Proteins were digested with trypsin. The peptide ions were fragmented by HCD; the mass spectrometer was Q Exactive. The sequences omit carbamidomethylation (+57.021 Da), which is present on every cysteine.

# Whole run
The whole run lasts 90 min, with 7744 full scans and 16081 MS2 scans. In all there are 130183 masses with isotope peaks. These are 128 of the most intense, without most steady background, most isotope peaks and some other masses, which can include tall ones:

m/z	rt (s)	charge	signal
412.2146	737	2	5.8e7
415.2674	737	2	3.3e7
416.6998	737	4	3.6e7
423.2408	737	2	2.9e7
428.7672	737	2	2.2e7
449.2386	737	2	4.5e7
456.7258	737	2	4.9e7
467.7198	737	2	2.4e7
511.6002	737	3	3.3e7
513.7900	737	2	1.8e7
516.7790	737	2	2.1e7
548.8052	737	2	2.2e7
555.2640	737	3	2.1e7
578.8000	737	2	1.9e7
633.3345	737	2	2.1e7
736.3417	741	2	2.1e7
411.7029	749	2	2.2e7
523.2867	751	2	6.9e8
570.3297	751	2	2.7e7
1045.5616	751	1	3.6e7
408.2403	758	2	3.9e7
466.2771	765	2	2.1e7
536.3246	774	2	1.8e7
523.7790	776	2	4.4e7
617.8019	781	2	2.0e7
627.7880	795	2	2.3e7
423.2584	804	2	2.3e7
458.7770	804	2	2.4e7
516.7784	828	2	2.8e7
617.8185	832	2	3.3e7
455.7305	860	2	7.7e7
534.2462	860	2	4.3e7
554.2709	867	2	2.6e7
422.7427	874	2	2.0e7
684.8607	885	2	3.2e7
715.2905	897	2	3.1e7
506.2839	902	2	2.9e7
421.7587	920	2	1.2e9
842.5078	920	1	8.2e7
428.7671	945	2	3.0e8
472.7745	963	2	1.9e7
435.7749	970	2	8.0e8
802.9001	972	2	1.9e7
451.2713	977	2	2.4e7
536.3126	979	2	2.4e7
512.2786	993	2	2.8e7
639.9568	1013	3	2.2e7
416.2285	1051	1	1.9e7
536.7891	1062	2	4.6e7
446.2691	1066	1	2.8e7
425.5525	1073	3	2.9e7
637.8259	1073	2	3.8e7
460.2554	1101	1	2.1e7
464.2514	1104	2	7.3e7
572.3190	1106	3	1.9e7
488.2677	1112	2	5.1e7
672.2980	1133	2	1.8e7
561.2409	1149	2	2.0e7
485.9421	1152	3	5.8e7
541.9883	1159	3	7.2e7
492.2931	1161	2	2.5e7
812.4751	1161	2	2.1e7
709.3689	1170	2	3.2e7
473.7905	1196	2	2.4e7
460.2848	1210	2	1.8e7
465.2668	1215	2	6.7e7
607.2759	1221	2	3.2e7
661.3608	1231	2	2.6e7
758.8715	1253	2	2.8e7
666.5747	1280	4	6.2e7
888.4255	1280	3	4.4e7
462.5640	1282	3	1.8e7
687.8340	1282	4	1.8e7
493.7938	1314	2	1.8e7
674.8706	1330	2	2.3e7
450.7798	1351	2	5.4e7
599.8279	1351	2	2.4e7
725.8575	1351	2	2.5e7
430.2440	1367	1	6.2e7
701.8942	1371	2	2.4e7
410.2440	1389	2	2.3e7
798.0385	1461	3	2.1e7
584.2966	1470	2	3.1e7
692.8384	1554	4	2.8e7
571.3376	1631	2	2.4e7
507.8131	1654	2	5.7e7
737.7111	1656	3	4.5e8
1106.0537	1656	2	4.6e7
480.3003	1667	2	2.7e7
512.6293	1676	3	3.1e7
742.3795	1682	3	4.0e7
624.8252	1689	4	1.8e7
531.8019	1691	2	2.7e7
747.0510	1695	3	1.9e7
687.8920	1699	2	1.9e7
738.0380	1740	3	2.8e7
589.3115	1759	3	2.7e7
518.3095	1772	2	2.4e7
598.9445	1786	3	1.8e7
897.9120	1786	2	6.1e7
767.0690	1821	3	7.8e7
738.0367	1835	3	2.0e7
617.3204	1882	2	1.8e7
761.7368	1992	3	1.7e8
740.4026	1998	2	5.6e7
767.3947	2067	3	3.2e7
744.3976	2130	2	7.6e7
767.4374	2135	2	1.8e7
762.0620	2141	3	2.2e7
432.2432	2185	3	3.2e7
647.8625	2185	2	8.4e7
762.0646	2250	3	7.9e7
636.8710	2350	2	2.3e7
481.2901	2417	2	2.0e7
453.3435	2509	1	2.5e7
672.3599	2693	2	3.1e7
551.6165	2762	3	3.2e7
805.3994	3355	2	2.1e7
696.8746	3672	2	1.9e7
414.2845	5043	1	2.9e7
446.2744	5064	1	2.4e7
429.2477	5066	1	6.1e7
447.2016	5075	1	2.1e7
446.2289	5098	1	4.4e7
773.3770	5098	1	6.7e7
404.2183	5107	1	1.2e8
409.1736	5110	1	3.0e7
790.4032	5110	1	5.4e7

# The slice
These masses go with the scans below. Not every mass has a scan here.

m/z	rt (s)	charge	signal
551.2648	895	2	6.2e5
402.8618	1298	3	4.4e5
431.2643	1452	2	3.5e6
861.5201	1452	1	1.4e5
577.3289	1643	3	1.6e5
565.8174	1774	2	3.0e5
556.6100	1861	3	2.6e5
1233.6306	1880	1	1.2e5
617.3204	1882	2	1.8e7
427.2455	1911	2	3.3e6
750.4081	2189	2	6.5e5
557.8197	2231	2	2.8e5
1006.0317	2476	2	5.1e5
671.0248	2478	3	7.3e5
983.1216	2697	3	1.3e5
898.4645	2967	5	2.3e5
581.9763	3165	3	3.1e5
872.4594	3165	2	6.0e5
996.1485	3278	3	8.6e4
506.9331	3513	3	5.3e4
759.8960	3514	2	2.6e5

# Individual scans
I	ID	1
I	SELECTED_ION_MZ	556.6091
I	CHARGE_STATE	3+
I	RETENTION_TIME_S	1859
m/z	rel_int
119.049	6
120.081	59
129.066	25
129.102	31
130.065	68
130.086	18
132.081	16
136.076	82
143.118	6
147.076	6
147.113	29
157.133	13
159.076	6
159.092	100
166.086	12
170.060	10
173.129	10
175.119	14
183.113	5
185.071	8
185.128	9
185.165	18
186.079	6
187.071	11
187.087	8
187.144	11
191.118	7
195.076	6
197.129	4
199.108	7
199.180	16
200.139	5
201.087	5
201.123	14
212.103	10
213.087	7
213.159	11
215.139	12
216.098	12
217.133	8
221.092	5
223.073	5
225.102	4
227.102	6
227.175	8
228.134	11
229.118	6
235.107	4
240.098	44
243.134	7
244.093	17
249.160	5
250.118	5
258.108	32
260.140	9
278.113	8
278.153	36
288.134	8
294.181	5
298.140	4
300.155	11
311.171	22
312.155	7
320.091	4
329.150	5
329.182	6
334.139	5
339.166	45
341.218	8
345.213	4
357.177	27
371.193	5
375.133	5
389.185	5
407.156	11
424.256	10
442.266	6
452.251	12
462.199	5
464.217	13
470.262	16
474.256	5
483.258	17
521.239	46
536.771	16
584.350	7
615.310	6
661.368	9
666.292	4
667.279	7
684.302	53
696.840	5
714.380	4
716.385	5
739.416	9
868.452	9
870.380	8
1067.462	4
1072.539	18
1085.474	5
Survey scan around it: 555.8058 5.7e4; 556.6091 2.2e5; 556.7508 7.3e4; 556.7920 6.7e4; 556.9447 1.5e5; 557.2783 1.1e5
Peptide: EQVIINTWYGGEMK
Reliability: 70%
Next best: EQVILNTWYGGEMK - 30%
Fragment assignments for the leading candidate: 129.102 y1-H2O, 130.086 y1-NH3, 136.076 immonium Y, 147.113 y1, 159.076 internal-GE-CO, 159.092 immonium W, 185.165 internal-VI-CO, 187.071 internal-GE, 199.180 internal-II-CO, 200.139 internal-QV-CO, 213.159 internal-VI, 216.098 internal-NT, 221.092 internal-YG, 227.175 internal-II, 228.134 internal-QV, 240.098 b2-H2O, 244.093 internal-GGE, 258.108 b2, 260.140 y2-H2O, 278.113 internal-YGG, 278.153 y2, 288.134 internal-TW, 329.182 a3, 334.139 y6-NH3++, 339.166 b3-H2O, 341.218 internal-QVI, 357.177 b3, 375.133 internal-GGEM, 389.185 y3-H2O, 407.156 internal-YGGE, 442.266 a4, 452.251 b4-H2O, 464.217 y4, 470.262 b4, 521.239 y5, 666.292 y6-H2O, 667.279 y6-NH3, 684.302 y6, 870.380 y7, 1067.462 y9-H2O, 1085.474 y9

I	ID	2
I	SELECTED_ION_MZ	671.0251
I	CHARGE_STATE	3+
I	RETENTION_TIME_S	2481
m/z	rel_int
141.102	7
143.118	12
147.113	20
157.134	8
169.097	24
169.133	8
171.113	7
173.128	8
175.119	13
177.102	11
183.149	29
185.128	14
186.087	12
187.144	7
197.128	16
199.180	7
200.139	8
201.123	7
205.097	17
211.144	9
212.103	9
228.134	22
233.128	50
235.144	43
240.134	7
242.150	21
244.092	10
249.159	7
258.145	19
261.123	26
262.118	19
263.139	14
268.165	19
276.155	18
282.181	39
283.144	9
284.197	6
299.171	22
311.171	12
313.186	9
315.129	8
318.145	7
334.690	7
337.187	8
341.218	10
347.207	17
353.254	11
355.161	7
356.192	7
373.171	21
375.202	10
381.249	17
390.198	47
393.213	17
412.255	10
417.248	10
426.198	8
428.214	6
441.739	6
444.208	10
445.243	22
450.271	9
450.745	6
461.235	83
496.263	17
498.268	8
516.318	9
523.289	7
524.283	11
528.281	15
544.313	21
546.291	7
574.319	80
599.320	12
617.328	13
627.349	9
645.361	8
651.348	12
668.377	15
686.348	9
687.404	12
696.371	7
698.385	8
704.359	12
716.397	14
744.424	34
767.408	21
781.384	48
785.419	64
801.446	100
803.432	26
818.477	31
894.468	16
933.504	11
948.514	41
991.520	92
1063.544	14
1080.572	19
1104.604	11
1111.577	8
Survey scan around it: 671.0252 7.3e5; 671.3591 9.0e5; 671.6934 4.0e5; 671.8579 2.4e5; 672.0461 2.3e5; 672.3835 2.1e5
Peptide: VPALYTASPYFGGIIANEK
Reliability: 99%
Fragment assignments: 147.113 y1, 169.133 a2, 197.128 b2, 228.134 internal-GGI, 258.145 y2-H2O, 262.118 internal-FGG, 268.165 b3, 276.155 y2, 282.181 internal-PAL, 284.197 internal-GII, 299.171 internal-IAN, 315.129 internal-ANE, 341.218 internal-GGII, 353.254 a4, 373.171 y3-NH3, 375.202 internal-FGGI, 381.249 b4, 390.198 y3, 412.255 internal-IIAN, 428.214 internal-IANE, 444.208 y4-NH3, 445.243 internal-PALY, 461.235 y4, 516.318 a5, 544.313 b5, 546.291 internal-PALYT, 574.319 y5, 617.328 internal-PALYTA, 627.349 b6-H2O, 645.361 b6, 687.404 y6, 698.385 b7-H2O, 716.397 b7, 744.424 y7, 785.419 b8-H2O, 801.446 y8, 803.432 b8, 948.514 y9, 1063.544 b10, 1111.577 y10

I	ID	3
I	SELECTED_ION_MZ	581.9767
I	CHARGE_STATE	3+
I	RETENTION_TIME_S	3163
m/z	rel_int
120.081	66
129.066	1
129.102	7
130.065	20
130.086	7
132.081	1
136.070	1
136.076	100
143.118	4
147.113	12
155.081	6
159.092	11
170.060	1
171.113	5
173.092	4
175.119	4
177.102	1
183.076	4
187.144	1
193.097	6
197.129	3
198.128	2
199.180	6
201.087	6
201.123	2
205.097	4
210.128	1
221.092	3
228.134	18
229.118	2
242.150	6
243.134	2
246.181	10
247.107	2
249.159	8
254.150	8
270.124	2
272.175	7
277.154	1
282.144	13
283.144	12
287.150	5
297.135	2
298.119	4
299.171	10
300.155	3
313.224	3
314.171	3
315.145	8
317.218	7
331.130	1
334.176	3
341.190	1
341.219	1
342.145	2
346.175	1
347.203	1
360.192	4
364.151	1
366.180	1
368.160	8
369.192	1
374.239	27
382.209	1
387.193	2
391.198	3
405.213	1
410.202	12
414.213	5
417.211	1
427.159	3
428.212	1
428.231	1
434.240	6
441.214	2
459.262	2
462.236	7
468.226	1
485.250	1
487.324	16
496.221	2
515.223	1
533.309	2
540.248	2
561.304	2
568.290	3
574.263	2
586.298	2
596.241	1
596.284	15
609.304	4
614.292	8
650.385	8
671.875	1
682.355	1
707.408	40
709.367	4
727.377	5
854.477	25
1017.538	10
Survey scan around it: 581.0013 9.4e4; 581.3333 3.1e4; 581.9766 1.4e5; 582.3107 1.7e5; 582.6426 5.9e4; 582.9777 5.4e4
Peptide: EAVQWLYFGYLGAVK
Reliability: 99%
Fragment assignments: 120.081 immonium F, 129.066 internal-GA, 129.102 y1-H2O, 130.086 y1-NH3, 136.076 immonium Y, 143.118 internal-AV-CO, 147.113 y1, 159.092 immonium W, 171.113 internal-AV, 173.092 a2, 177.102 internal-FG-CO, 183.076 b2-H2O, 193.097 internal-GY-CO, 201.087 b2, 205.097 internal-FG, 221.092 internal-GY, 228.134 internal-VQ, 242.150 internal-LGA, 246.181 y2, 249.159 internal-LY-CO, 277.154 internal-LY, 282.144 b3-H2O, 287.150 internal-QW-CO, 299.171 internal-AVQ, 300.155 b3, 315.145 internal-QW, 317.218 y3, 334.176 internal-GYL, 341.219 internal-LGAV, 368.160 internal-YFG, 374.239 y4, 391.198 internal-GYLG, 405.213 internal-YLGA, 410.202 b4-H2O, 414.213 internal-VQW, 428.212 b4, 428.231 internal-QWL, 485.250 internal-AVQW, 487.324 y5, 586.298 a5, 596.284 b5-H2O, 614.292 b5, 650.385 y6, 707.408 y7, 709.367 b6-H2O, 727.377 b6, 854.477 y8, 1017.538 y9

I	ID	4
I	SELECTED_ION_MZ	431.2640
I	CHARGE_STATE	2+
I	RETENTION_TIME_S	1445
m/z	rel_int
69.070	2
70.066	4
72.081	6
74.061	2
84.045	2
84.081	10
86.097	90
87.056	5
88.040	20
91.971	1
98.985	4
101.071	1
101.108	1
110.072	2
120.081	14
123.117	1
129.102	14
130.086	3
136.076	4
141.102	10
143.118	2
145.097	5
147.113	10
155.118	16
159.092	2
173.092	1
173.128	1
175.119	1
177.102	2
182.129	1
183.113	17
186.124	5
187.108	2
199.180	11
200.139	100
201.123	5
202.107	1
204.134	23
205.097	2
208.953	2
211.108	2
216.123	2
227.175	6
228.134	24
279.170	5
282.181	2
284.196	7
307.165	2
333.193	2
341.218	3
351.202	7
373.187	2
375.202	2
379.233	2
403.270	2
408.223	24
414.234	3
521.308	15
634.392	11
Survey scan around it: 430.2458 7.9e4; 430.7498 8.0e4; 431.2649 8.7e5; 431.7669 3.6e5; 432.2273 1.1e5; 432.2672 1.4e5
Peptide: NIIIGFGK
Reliability: 90%
Fragment assignments: 84.081 immonium K-NH3, 86.097 immonium L/I, 87.056 a1, 101.108 immonium K, 120.081 immonium F, 129.102 y1-H2O, 130.086 y1-NH3, 147.113 y1, 177.102 internal-GF-CO, 186.124 y2-H2O, 187.108 y2-NH3, 199.180 internal-II-CO, 200.139 a2, 204.134 y2, 205.097 internal-GF, 211.108 b2-NH3, 227.175 internal-II, 228.134 b2, 284.196 internal-IIG, 333.193 y3-H2O, 341.218 b3, 351.202 y3, 375.202 internal-IGFG, 408.223 y4, 521.308 y5, 634.392 y6

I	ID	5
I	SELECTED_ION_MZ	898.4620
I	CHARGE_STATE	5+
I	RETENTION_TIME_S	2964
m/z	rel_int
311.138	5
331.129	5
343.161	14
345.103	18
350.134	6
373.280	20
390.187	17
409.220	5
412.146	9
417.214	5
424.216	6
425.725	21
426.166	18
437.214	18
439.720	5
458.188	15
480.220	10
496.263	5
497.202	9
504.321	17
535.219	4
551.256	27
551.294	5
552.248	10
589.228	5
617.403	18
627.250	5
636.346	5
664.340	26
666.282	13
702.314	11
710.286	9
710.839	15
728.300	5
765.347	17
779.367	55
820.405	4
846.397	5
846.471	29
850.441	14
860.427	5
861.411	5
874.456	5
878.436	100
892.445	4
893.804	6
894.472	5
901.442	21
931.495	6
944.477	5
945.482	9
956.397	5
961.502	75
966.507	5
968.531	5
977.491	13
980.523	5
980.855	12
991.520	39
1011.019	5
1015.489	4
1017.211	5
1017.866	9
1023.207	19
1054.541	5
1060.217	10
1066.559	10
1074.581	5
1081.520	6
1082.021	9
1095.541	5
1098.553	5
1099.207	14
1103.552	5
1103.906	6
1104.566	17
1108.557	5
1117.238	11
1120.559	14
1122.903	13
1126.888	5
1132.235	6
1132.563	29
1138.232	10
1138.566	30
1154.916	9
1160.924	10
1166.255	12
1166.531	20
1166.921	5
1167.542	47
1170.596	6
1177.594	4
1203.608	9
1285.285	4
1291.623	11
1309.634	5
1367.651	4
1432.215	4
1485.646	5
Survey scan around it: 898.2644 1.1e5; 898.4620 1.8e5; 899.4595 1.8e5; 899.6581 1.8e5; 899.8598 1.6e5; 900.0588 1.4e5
Peptide: unidentified

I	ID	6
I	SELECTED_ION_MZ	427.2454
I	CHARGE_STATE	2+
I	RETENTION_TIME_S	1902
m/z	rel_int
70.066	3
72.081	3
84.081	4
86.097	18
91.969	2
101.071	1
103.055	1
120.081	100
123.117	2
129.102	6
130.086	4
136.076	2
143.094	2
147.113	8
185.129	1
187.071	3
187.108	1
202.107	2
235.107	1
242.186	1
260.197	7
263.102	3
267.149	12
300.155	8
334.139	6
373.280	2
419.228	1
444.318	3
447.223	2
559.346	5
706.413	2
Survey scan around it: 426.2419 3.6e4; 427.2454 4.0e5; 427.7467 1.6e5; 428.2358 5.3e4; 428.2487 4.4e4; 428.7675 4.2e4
Peptide: FFDALLK
Reliability: 99%
Fragment assignments: 84.081 immonium K-NH3, 86.097 immonium L/I, 120.081 immonium F, 129.102 y1-H2O, 130.086 y1-NH3, 147.113 y1, 185.129 internal-AL, 187.071 internal-DA, 235.107 internal-FD-CO, 242.186 y2-H2O, 260.197 y2, 263.102 internal-FD, 267.149 a2, 300.155 internal-DAL, 334.139 internal-FDA, 373.280 y3, 444.318 y4, 447.223 internal-FDAL, 559.346 y5, 706.413 y6

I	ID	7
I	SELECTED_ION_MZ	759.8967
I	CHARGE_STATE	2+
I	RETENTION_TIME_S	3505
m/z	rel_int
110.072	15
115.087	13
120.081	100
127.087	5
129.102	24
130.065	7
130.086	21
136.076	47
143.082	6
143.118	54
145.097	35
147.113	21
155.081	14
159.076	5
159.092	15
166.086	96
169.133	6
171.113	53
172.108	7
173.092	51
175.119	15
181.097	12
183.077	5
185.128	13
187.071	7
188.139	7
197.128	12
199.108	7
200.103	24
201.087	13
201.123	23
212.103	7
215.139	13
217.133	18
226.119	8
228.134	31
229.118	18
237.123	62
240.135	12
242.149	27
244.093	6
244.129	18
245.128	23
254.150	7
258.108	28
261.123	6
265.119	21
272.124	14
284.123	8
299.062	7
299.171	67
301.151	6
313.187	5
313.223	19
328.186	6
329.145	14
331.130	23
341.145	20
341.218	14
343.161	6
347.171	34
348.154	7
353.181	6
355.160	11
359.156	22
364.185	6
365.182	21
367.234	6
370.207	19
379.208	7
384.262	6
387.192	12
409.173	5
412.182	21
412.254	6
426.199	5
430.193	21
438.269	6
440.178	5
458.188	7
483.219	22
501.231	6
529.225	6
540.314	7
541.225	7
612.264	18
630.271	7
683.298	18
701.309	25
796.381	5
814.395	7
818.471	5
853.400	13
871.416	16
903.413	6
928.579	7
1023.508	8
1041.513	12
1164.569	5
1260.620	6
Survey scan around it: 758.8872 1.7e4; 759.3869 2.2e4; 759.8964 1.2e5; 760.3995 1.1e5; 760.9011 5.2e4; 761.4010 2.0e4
Peptide: TAADAAEAIGIGLQAF
Reliability: 99%
Fragment assignments: 120.081 immonium F, 145.097 a2, 155.081 b2-H2O, 166.086 y1, 173.092 b2, 226.119 b3-H2O, 228.134 internal-GIG, 237.123 y2, 242.149 internal-AIG, 244.129 b3, 258.108 internal-AAD, 272.124 internal-AAE, 299.171 internal-GLQ, 313.187 internal-LQA, 329.145 internal-AADA, 341.145 b4-H2O, 341.218 internal-IGIG, 343.161 internal-AAEA, 347.171 y3-H2O, 348.154 y3-NH3, 359.156 b4, 365.182 y3, 370.207 internal-GLQA, 412.182 b5-H2O, 412.254 internal-IGLQ, 430.193 b5, 483.219 b6-H2O, 501.231 b6, 612.264 b7-H2O, 630.271 b7, 683.298 b8-H2O, 701.309 b8, 796.381 b9-H2O, 814.395 b9, 818.471 y8, 853.400 b10-H2O, 871.416 b10, 1023.508 b12-H2O, 1041.513 b12

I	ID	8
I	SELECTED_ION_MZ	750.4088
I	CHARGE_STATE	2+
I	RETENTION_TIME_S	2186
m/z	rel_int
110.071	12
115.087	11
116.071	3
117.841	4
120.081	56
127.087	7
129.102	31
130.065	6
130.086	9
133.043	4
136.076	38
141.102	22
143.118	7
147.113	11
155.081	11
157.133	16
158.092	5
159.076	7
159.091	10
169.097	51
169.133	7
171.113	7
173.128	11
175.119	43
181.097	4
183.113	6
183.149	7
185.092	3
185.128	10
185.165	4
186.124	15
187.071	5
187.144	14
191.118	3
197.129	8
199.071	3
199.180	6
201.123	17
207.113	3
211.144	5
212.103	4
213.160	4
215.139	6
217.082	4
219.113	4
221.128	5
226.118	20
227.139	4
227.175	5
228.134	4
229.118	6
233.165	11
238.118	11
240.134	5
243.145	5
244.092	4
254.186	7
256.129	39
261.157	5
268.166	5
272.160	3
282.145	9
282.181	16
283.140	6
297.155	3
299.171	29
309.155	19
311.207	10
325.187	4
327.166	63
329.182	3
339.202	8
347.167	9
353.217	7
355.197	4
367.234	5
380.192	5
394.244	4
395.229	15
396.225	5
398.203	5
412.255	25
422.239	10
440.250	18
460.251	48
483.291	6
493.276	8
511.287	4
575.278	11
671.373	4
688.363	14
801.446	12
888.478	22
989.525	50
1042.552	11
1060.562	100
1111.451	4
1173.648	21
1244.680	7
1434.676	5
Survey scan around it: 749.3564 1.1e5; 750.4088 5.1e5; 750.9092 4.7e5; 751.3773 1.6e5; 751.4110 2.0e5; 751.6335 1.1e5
Peptide: no peptide assigned

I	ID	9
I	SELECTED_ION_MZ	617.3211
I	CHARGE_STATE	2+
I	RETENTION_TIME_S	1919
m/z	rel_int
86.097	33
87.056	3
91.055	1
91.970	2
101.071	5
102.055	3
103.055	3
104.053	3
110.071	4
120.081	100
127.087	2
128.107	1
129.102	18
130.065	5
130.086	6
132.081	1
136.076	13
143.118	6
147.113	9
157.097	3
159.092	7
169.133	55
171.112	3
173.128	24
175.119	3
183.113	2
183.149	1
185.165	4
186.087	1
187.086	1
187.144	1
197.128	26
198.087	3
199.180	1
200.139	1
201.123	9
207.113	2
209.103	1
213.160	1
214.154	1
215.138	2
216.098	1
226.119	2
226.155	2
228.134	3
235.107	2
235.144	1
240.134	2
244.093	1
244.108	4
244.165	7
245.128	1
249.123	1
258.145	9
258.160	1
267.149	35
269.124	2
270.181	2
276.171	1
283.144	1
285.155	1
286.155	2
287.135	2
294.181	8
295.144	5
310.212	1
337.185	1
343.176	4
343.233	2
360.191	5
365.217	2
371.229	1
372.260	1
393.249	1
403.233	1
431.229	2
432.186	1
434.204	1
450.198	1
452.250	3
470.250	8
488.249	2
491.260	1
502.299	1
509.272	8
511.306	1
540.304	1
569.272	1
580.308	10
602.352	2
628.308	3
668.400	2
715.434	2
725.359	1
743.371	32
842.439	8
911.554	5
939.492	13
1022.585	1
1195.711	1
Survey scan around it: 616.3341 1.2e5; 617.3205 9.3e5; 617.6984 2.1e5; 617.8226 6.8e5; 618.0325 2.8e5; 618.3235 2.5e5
Peptide: FFPVYAGSAFK
Reliability: 99%
Fragment assignments: 120.081 immonium F, 129.102 y1-H2O, 130.086 y1-NH3, 136.076 immonium Y, 147.113 y1, 169.133 internal-PV-CO, 197.128 internal-PV, 198.087 internal-AGS-H2O, 207.113 internal-YA-CO, 216.098 internal-AGS, 235.107 internal-YA, 245.128 internal-FP, 267.149 a2, 276.171 y2-H2O, 287.135 internal-AGSA, 294.181 y2, 295.144 b2, 360.191 internal-PVY, 365.217 y3, 431.229 internal-PVYA, 452.250 y4, 470.250 y9++, 488.249 internal-PVYAG, 491.260 b4, 509.272 y5, 580.308 y6, 725.359 b6, 743.371 y7, 842.439 y8, 939.492 y9

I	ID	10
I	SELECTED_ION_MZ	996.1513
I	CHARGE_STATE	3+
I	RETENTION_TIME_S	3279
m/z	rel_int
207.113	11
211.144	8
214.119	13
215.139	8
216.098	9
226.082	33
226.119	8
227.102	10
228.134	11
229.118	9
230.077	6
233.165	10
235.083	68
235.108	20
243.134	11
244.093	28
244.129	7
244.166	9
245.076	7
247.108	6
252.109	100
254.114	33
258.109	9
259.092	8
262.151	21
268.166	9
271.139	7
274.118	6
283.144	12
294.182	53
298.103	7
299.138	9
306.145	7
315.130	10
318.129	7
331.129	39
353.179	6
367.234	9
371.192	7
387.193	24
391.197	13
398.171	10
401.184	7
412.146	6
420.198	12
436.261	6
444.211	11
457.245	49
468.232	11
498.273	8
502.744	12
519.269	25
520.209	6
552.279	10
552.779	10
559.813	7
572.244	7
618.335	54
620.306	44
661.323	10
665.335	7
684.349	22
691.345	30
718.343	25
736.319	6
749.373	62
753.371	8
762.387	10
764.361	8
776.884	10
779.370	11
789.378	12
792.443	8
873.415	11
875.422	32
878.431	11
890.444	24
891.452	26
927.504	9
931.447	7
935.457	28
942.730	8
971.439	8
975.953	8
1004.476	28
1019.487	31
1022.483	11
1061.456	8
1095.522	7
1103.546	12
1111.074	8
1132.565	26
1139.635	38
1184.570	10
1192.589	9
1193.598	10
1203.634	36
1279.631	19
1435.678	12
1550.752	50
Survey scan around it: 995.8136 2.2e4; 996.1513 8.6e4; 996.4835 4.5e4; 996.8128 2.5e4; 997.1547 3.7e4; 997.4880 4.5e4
Peptide: NHPAVVMWSVANEPSSFLEQAAYYFK selected as M+1
Reliability: 99%
Fragment assignments: 207.113 internal-SF-CO, 215.139 internal-LE-CO, 216.098 internal-NE-CO, 226.082 internal-NE-H2O, 227.102 internal-EP, 235.083 b2-NH3, 235.108 internal-SF, 243.134 internal-LE, 244.093 internal-NE, 252.109 b2, 258.109 internal-EQ, 268.166 internal-PAV, 271.139 internal-QAA, 274.118 internal-WS, 294.182 y2, 306.145 internal-AAY, 315.130 internal-ANE, 318.129 internal-MW, 353.179 internal-LEQ-H2O, 367.234 internal-PAVV, 371.192 internal-LEQ, 398.171 internal-AYY, 420.198 b4, 457.245 y3, 468.232 b8++, 498.273 internal-PAVVM, 502.744 b9-H2O++, 519.269 b5, 552.279 b10-H2O++, 552.779 b10-H2O++ M+1, 618.335 b6, 620.306 y4, 661.323 internal-PSSFLE, 684.349 internal-PAVVMW, 691.345 y5, 718.343 b13++, 749.373 b7, 762.387 y6, 873.415 y7-NH3, 890.444 y7, 891.452 y7 M+1, 935.457 b8, 1004.476 b9-H2O, 1019.487 y8, 1022.483 b9, 1103.546 b10-H2O, 1132.565 y9, 1192.589 b11, 1193.598 b11 M+1, 1279.631 y10, 1435.678 b13, 1550.752 y13

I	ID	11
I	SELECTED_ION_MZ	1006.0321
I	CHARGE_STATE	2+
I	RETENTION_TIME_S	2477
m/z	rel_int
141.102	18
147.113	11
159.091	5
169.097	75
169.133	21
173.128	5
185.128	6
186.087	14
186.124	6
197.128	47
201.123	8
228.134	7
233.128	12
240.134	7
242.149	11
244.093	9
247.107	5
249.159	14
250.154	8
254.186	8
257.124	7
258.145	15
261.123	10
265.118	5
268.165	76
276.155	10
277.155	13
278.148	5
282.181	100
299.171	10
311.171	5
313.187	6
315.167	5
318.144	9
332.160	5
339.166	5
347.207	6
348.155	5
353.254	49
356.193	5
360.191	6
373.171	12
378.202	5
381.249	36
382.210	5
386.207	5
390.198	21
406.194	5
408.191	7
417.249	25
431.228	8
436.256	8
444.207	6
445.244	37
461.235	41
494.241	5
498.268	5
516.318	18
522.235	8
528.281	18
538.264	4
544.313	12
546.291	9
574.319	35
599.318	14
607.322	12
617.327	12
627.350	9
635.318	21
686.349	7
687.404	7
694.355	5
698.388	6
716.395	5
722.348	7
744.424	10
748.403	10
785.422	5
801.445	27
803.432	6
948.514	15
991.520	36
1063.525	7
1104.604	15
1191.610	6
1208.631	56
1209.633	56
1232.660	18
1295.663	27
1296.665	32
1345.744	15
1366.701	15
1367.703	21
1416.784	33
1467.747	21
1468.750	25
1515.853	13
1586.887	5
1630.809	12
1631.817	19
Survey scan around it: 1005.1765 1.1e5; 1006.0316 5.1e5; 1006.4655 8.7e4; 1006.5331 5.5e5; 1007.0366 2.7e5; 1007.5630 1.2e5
Same neutral mass as scan 2, in a different charge state and at about the same time. Shared peaks include scan 2's y2, y3, y4, y5, y6, y7, y8 and y9.
Peptide: VPALYTASPYFGGIIANEK
Reliability: 99%
Fragment assignments: 147.113 y1, 169.133 a2, 197.128 b2, 228.134 internal-GGI, 250.154 b3-H2O, 258.145 y2-H2O, 268.165 b3, 276.155 y2, 282.181 internal-PAL, 299.171 internal-IAN, 348.155 internal-SPY, 353.254 a4, 360.191 internal-LYT-H2O, 373.171 y3-NH3, 378.202 internal-LYT, 381.249 b4, 390.198 y3, 408.191 internal-PYF, 444.207 y4-NH3, 445.244 internal-PALY, 461.235 y4, 516.318 a5, 522.235 internal-PYFGG, 544.313 b5, 546.291 internal-PALYT, 574.319 y5, 617.327 internal-PALYTA, 627.350 b6-H2O, 635.318 internal-PYFGGI, 687.404 y6, 698.388 b7-H2O, 716.395 b7, 744.424 y7, 785.422 b8-H2O, 801.445 y8, 803.432 b8, 948.514 y9, 1191.610 y11-NH3, 1208.631 y11, 1209.633 y11 M+1, 1295.663 y12, 1296.665 y12 M+1, 1366.701 y13, 1367.703 y13 M+1, 1467.747 y14, 1468.750 y14 M+1, 1630.809 y15, 1631.817 y15 M+1

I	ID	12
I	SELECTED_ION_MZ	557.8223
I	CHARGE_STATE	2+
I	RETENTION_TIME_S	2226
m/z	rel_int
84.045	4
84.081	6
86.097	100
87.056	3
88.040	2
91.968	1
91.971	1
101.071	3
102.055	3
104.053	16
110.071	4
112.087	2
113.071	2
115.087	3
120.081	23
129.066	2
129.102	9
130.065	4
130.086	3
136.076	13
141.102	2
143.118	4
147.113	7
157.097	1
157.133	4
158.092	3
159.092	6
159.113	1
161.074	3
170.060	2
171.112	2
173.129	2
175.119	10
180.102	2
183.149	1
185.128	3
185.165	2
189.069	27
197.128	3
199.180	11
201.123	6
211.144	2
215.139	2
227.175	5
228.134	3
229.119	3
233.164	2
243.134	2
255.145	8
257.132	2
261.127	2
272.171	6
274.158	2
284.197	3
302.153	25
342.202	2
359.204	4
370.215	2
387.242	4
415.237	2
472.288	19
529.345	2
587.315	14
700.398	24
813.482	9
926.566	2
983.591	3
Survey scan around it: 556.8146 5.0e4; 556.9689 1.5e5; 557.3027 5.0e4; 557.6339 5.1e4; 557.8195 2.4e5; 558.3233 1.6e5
Peptide: MGLLLDISPR
Reliability: 35%
Next best: MGLILDISPR - 30%; MGLILDLSPR - 30%
Fragment assignments for the leading candidate: 86.097 immonium L/I, 88.040 immonium D, 104.053 immonium M, 112.087 immonium R-NH3, 143.118 internal-GL-CO, 158.092 y1-NH3, 161.074 a2, 171.112 internal-GL, 173.129 internal-IS-CO, 175.119 y1, 189.069 b2, 199.180 internal-LL-CO, 201.123 internal-IS, 227.175 internal-LL, 229.119 internal-LD, 255.145 y2-NH3, 272.171 y2, 274.158 a3, 284.197 internal-GLL, 302.153 b3, 342.202 internal-LLD, 359.204 y3, 387.242 a4, 415.237 b4, 472.288 y4, 587.315 y5, 700.398 y6, 813.482 y7, 926.566 y8, 983.591 y9

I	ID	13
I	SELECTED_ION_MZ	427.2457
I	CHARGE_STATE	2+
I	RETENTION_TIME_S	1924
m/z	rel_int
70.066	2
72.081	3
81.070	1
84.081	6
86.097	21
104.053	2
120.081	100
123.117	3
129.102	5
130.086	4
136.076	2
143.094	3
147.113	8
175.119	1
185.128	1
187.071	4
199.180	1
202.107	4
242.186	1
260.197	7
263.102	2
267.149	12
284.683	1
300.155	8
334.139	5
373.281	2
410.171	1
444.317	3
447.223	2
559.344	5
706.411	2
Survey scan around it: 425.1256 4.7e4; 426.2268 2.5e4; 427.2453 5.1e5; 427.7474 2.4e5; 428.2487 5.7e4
The same precursor as scan 6 and at about the same time. The peaks in common include scan 6's y1, y2, y3, y4, y5 and y6.
Peptide: FFDALLK
Reliability: 99%
Fragment assignments: 84.081 immonium K-NH3, 86.097 immonium L/I, 120.081 immonium F, 129.102 y1-H2O, 130.086 y1-NH3, 147.113 y1, 185.128 internal-AL, 187.071 internal-DA, 242.186 y2-H2O, 260.197 y2, 263.102 internal-FD, 267.149 a2, 300.155 internal-DAL, 334.139 internal-FDA, 373.281 y3, 410.171 b3, 444.317 y4, 447.223 internal-FDAL, 559.344 y5, 706.411 y6

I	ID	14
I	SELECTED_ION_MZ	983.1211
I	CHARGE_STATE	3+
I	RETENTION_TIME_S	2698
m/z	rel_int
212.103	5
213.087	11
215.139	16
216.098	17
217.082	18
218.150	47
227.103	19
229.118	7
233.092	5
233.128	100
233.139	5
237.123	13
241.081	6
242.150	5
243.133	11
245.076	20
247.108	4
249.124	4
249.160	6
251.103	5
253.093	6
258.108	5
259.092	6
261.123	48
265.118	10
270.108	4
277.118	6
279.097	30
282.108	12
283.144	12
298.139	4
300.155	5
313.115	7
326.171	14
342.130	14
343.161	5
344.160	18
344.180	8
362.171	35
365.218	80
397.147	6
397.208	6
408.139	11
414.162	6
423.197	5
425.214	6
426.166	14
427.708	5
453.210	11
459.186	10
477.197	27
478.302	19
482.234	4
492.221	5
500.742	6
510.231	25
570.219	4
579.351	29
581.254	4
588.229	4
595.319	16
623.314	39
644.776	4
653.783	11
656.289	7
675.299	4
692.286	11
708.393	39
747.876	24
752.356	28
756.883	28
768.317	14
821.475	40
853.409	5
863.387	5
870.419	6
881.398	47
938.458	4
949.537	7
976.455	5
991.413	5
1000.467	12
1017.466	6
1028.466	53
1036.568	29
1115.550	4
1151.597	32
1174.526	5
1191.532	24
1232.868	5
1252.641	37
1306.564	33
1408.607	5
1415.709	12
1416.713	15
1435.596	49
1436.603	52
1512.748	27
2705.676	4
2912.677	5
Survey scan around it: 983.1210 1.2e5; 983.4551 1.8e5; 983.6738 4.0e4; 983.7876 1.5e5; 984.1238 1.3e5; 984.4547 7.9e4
Peptide: LSDHGIEEFYDEPYTDSQIETIFAK
Reliability: 99%
Fragment assignments: 215.139 internal-TI, 216.098 internal-SQ, 217.082 internal-TD, 218.150 y2, 227.103 internal-EP, 233.128 internal-PY-CO, 237.123 internal-YT-CO, 241.081 internal-EE-H2O, 242.150 internal-QI, 243.133 internal-IE, 245.076 internal-DE, 247.108 internal-YT-H2O, 249.124 internal-EF-CO, 251.103 internal-YD-CO, 253.093 internal-DH, 259.092 internal-EE, 261.123 internal-PY, 265.118 internal-YT, 277.118 internal-EF, 279.097 internal-YD, 298.139 b3-H2O, 300.155 internal-GIE, 326.171 internal-IET-H2O, 342.130 internal-DEP, 344.160 internal-PYT-H2O, 344.180 internal-IET, 362.171 internal-PYT, 365.218 y3, 397.147 internal-SDHG, 408.139 internal-YDE, 423.197 internal-DHGI, 425.214 a4, 426.166 internal-FYD, 453.210 b4, 477.197 internal-PYTD, 478.302 y4, 482.234 a5, 492.221 b5-H2O, 510.231 b5, 579.351 y5, 595.319 a6, 623.314 b6, 644.776 b11-H2O++, 653.783 b11++, 692.286 internal-PYTDSQ, 708.393 y6, 747.876 y13-H2O++, 752.356 b7, 756.883 y13++, 821.475 y7, 853.409 a8, 863.387 b8-H2O, 881.398 b8, 949.537 y8, 1000.467 a9, 1028.466 b9, 1036.568 y9, 1151.597 y10, 1191.532 b10, 1252.641 y11, 1306.564 b11, 1415.709 y12, 1416.713 y12 M+1, 1435.596 b12, 1436.603 b12 M+1, 1512.748 y13

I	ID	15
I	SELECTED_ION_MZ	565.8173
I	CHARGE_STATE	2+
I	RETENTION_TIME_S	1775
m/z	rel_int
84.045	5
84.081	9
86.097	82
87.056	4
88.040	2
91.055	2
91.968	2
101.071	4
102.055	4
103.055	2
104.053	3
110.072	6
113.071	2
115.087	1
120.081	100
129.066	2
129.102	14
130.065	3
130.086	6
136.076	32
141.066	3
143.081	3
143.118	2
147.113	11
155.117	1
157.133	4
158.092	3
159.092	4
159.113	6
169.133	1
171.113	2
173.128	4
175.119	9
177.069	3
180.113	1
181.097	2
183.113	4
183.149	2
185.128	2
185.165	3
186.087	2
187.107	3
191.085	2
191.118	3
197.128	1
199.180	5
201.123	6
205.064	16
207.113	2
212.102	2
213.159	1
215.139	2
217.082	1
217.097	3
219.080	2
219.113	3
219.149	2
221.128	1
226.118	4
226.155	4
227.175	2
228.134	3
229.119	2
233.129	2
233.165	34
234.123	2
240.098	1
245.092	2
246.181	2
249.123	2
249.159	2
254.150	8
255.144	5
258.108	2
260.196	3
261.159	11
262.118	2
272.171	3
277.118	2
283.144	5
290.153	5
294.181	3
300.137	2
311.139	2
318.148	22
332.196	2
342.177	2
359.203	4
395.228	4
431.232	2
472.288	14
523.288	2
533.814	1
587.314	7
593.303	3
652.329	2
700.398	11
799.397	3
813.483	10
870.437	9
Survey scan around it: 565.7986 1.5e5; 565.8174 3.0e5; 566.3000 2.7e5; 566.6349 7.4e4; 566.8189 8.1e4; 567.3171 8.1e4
Peptide: M(ox)GLLLDISPR
Reliability: 35%
Next best: M(ox)GLILDISPR - 30%; M(ox)GLILDLSPR - 30%
Fragment assignments for the leading candidate: 86.097 immonium L/I, 88.040 immonium D, 104.053 immonium M, 141.066 b2-CH4SO, 158.092 y1-NH3, 175.119 y1, 177.069 a2, 205.064 b2, 254.150 b3-CH4SO, 255.144 y2-NH3, 272.171 y2, 290.153 a3, 300.137 b3-H2O, 318.148 b3, 342.177 y3-NH3, 359.203 y3, 431.232 b4, 472.288 y4, 533.814 parent-CH4SO++, 587.314 y5, 700.398 y6, 813.483 y7
Apparently also in the isolation window: FLAFEQTFK (2+, m/z 565.80): 147.113 y1, 261.159 b2, 294.181 y2, 332.196 b3, 395.228 y3, 523.288 y4, 652.329 y5, 799.397 y6, 870.437 y7

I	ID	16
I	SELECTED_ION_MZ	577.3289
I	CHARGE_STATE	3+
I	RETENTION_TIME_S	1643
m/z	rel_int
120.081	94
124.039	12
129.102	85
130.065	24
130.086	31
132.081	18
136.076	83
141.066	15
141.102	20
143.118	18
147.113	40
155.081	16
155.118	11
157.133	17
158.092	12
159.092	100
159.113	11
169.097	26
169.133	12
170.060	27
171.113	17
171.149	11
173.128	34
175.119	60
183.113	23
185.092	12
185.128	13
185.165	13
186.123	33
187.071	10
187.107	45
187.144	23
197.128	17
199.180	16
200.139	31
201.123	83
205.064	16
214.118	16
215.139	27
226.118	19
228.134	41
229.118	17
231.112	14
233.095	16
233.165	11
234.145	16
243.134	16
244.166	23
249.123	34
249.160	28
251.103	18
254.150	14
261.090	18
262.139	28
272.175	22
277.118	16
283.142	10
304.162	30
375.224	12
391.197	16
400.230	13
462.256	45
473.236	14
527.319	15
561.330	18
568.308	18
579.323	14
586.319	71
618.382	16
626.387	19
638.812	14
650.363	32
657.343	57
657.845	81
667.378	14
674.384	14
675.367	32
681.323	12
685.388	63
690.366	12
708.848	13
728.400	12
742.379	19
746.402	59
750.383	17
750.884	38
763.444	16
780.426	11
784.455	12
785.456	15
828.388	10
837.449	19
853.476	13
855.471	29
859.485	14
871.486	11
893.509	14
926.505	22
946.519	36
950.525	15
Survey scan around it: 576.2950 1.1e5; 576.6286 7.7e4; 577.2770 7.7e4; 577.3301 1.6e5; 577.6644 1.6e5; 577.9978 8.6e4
Peptide: KADGTIVVSLANVSLDK
Reliability: 99%
Fragment assignments: 129.102 y1-H2O, 130.086 y1-NH3, 147.113 y1, 183.113 b2-NH3, 200.139 b2, 262.139 y2, 375.224 y3, 462.256 y4, 473.236 b5, 568.308 b6-H2O, 586.319 b6, 667.378 b7-H2O, 675.367 y6, 685.388 b7, 728.400 y7-H2O, 746.402 y7, 784.455 b8, 853.476 b9-H2O, 859.485 y8, 871.486 b9, 946.519 y9

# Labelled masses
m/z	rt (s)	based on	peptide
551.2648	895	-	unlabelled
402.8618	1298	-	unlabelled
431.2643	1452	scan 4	NIIIGFGK
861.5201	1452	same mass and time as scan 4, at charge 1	NIIIGFGK
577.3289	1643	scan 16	KADGTIVVSLANVSLDK
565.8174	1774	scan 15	M(ox)GLLLDISPR (I or L uncertain)
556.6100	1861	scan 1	EQVIINTWYGGEMK (I or L uncertain)
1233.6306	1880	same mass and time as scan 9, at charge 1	FFPVYAGSAFK
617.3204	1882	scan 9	FFPVYAGSAFK
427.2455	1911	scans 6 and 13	FFDALLK
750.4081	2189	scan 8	unlabelled
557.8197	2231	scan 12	MGLLLDISPR (I or L uncertain)
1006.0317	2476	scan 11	VPALYTASPYFGGIIANEK
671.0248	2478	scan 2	VPALYTASPYFGGIIANEK
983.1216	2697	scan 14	LSDHGIEEFYDEPYTDSQIETIFAK
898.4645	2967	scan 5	unlabelled
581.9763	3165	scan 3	EAVQWLYFGYLGAVK
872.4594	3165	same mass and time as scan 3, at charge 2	EAVQWLYFGYLGAVK
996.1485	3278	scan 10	NHPAVVMWSVANEPSSFLEQAAYYFK selected as M+1
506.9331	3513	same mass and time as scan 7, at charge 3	TAADAAEAIGIGLQAF
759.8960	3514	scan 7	TAADAAEAIGIGLQAF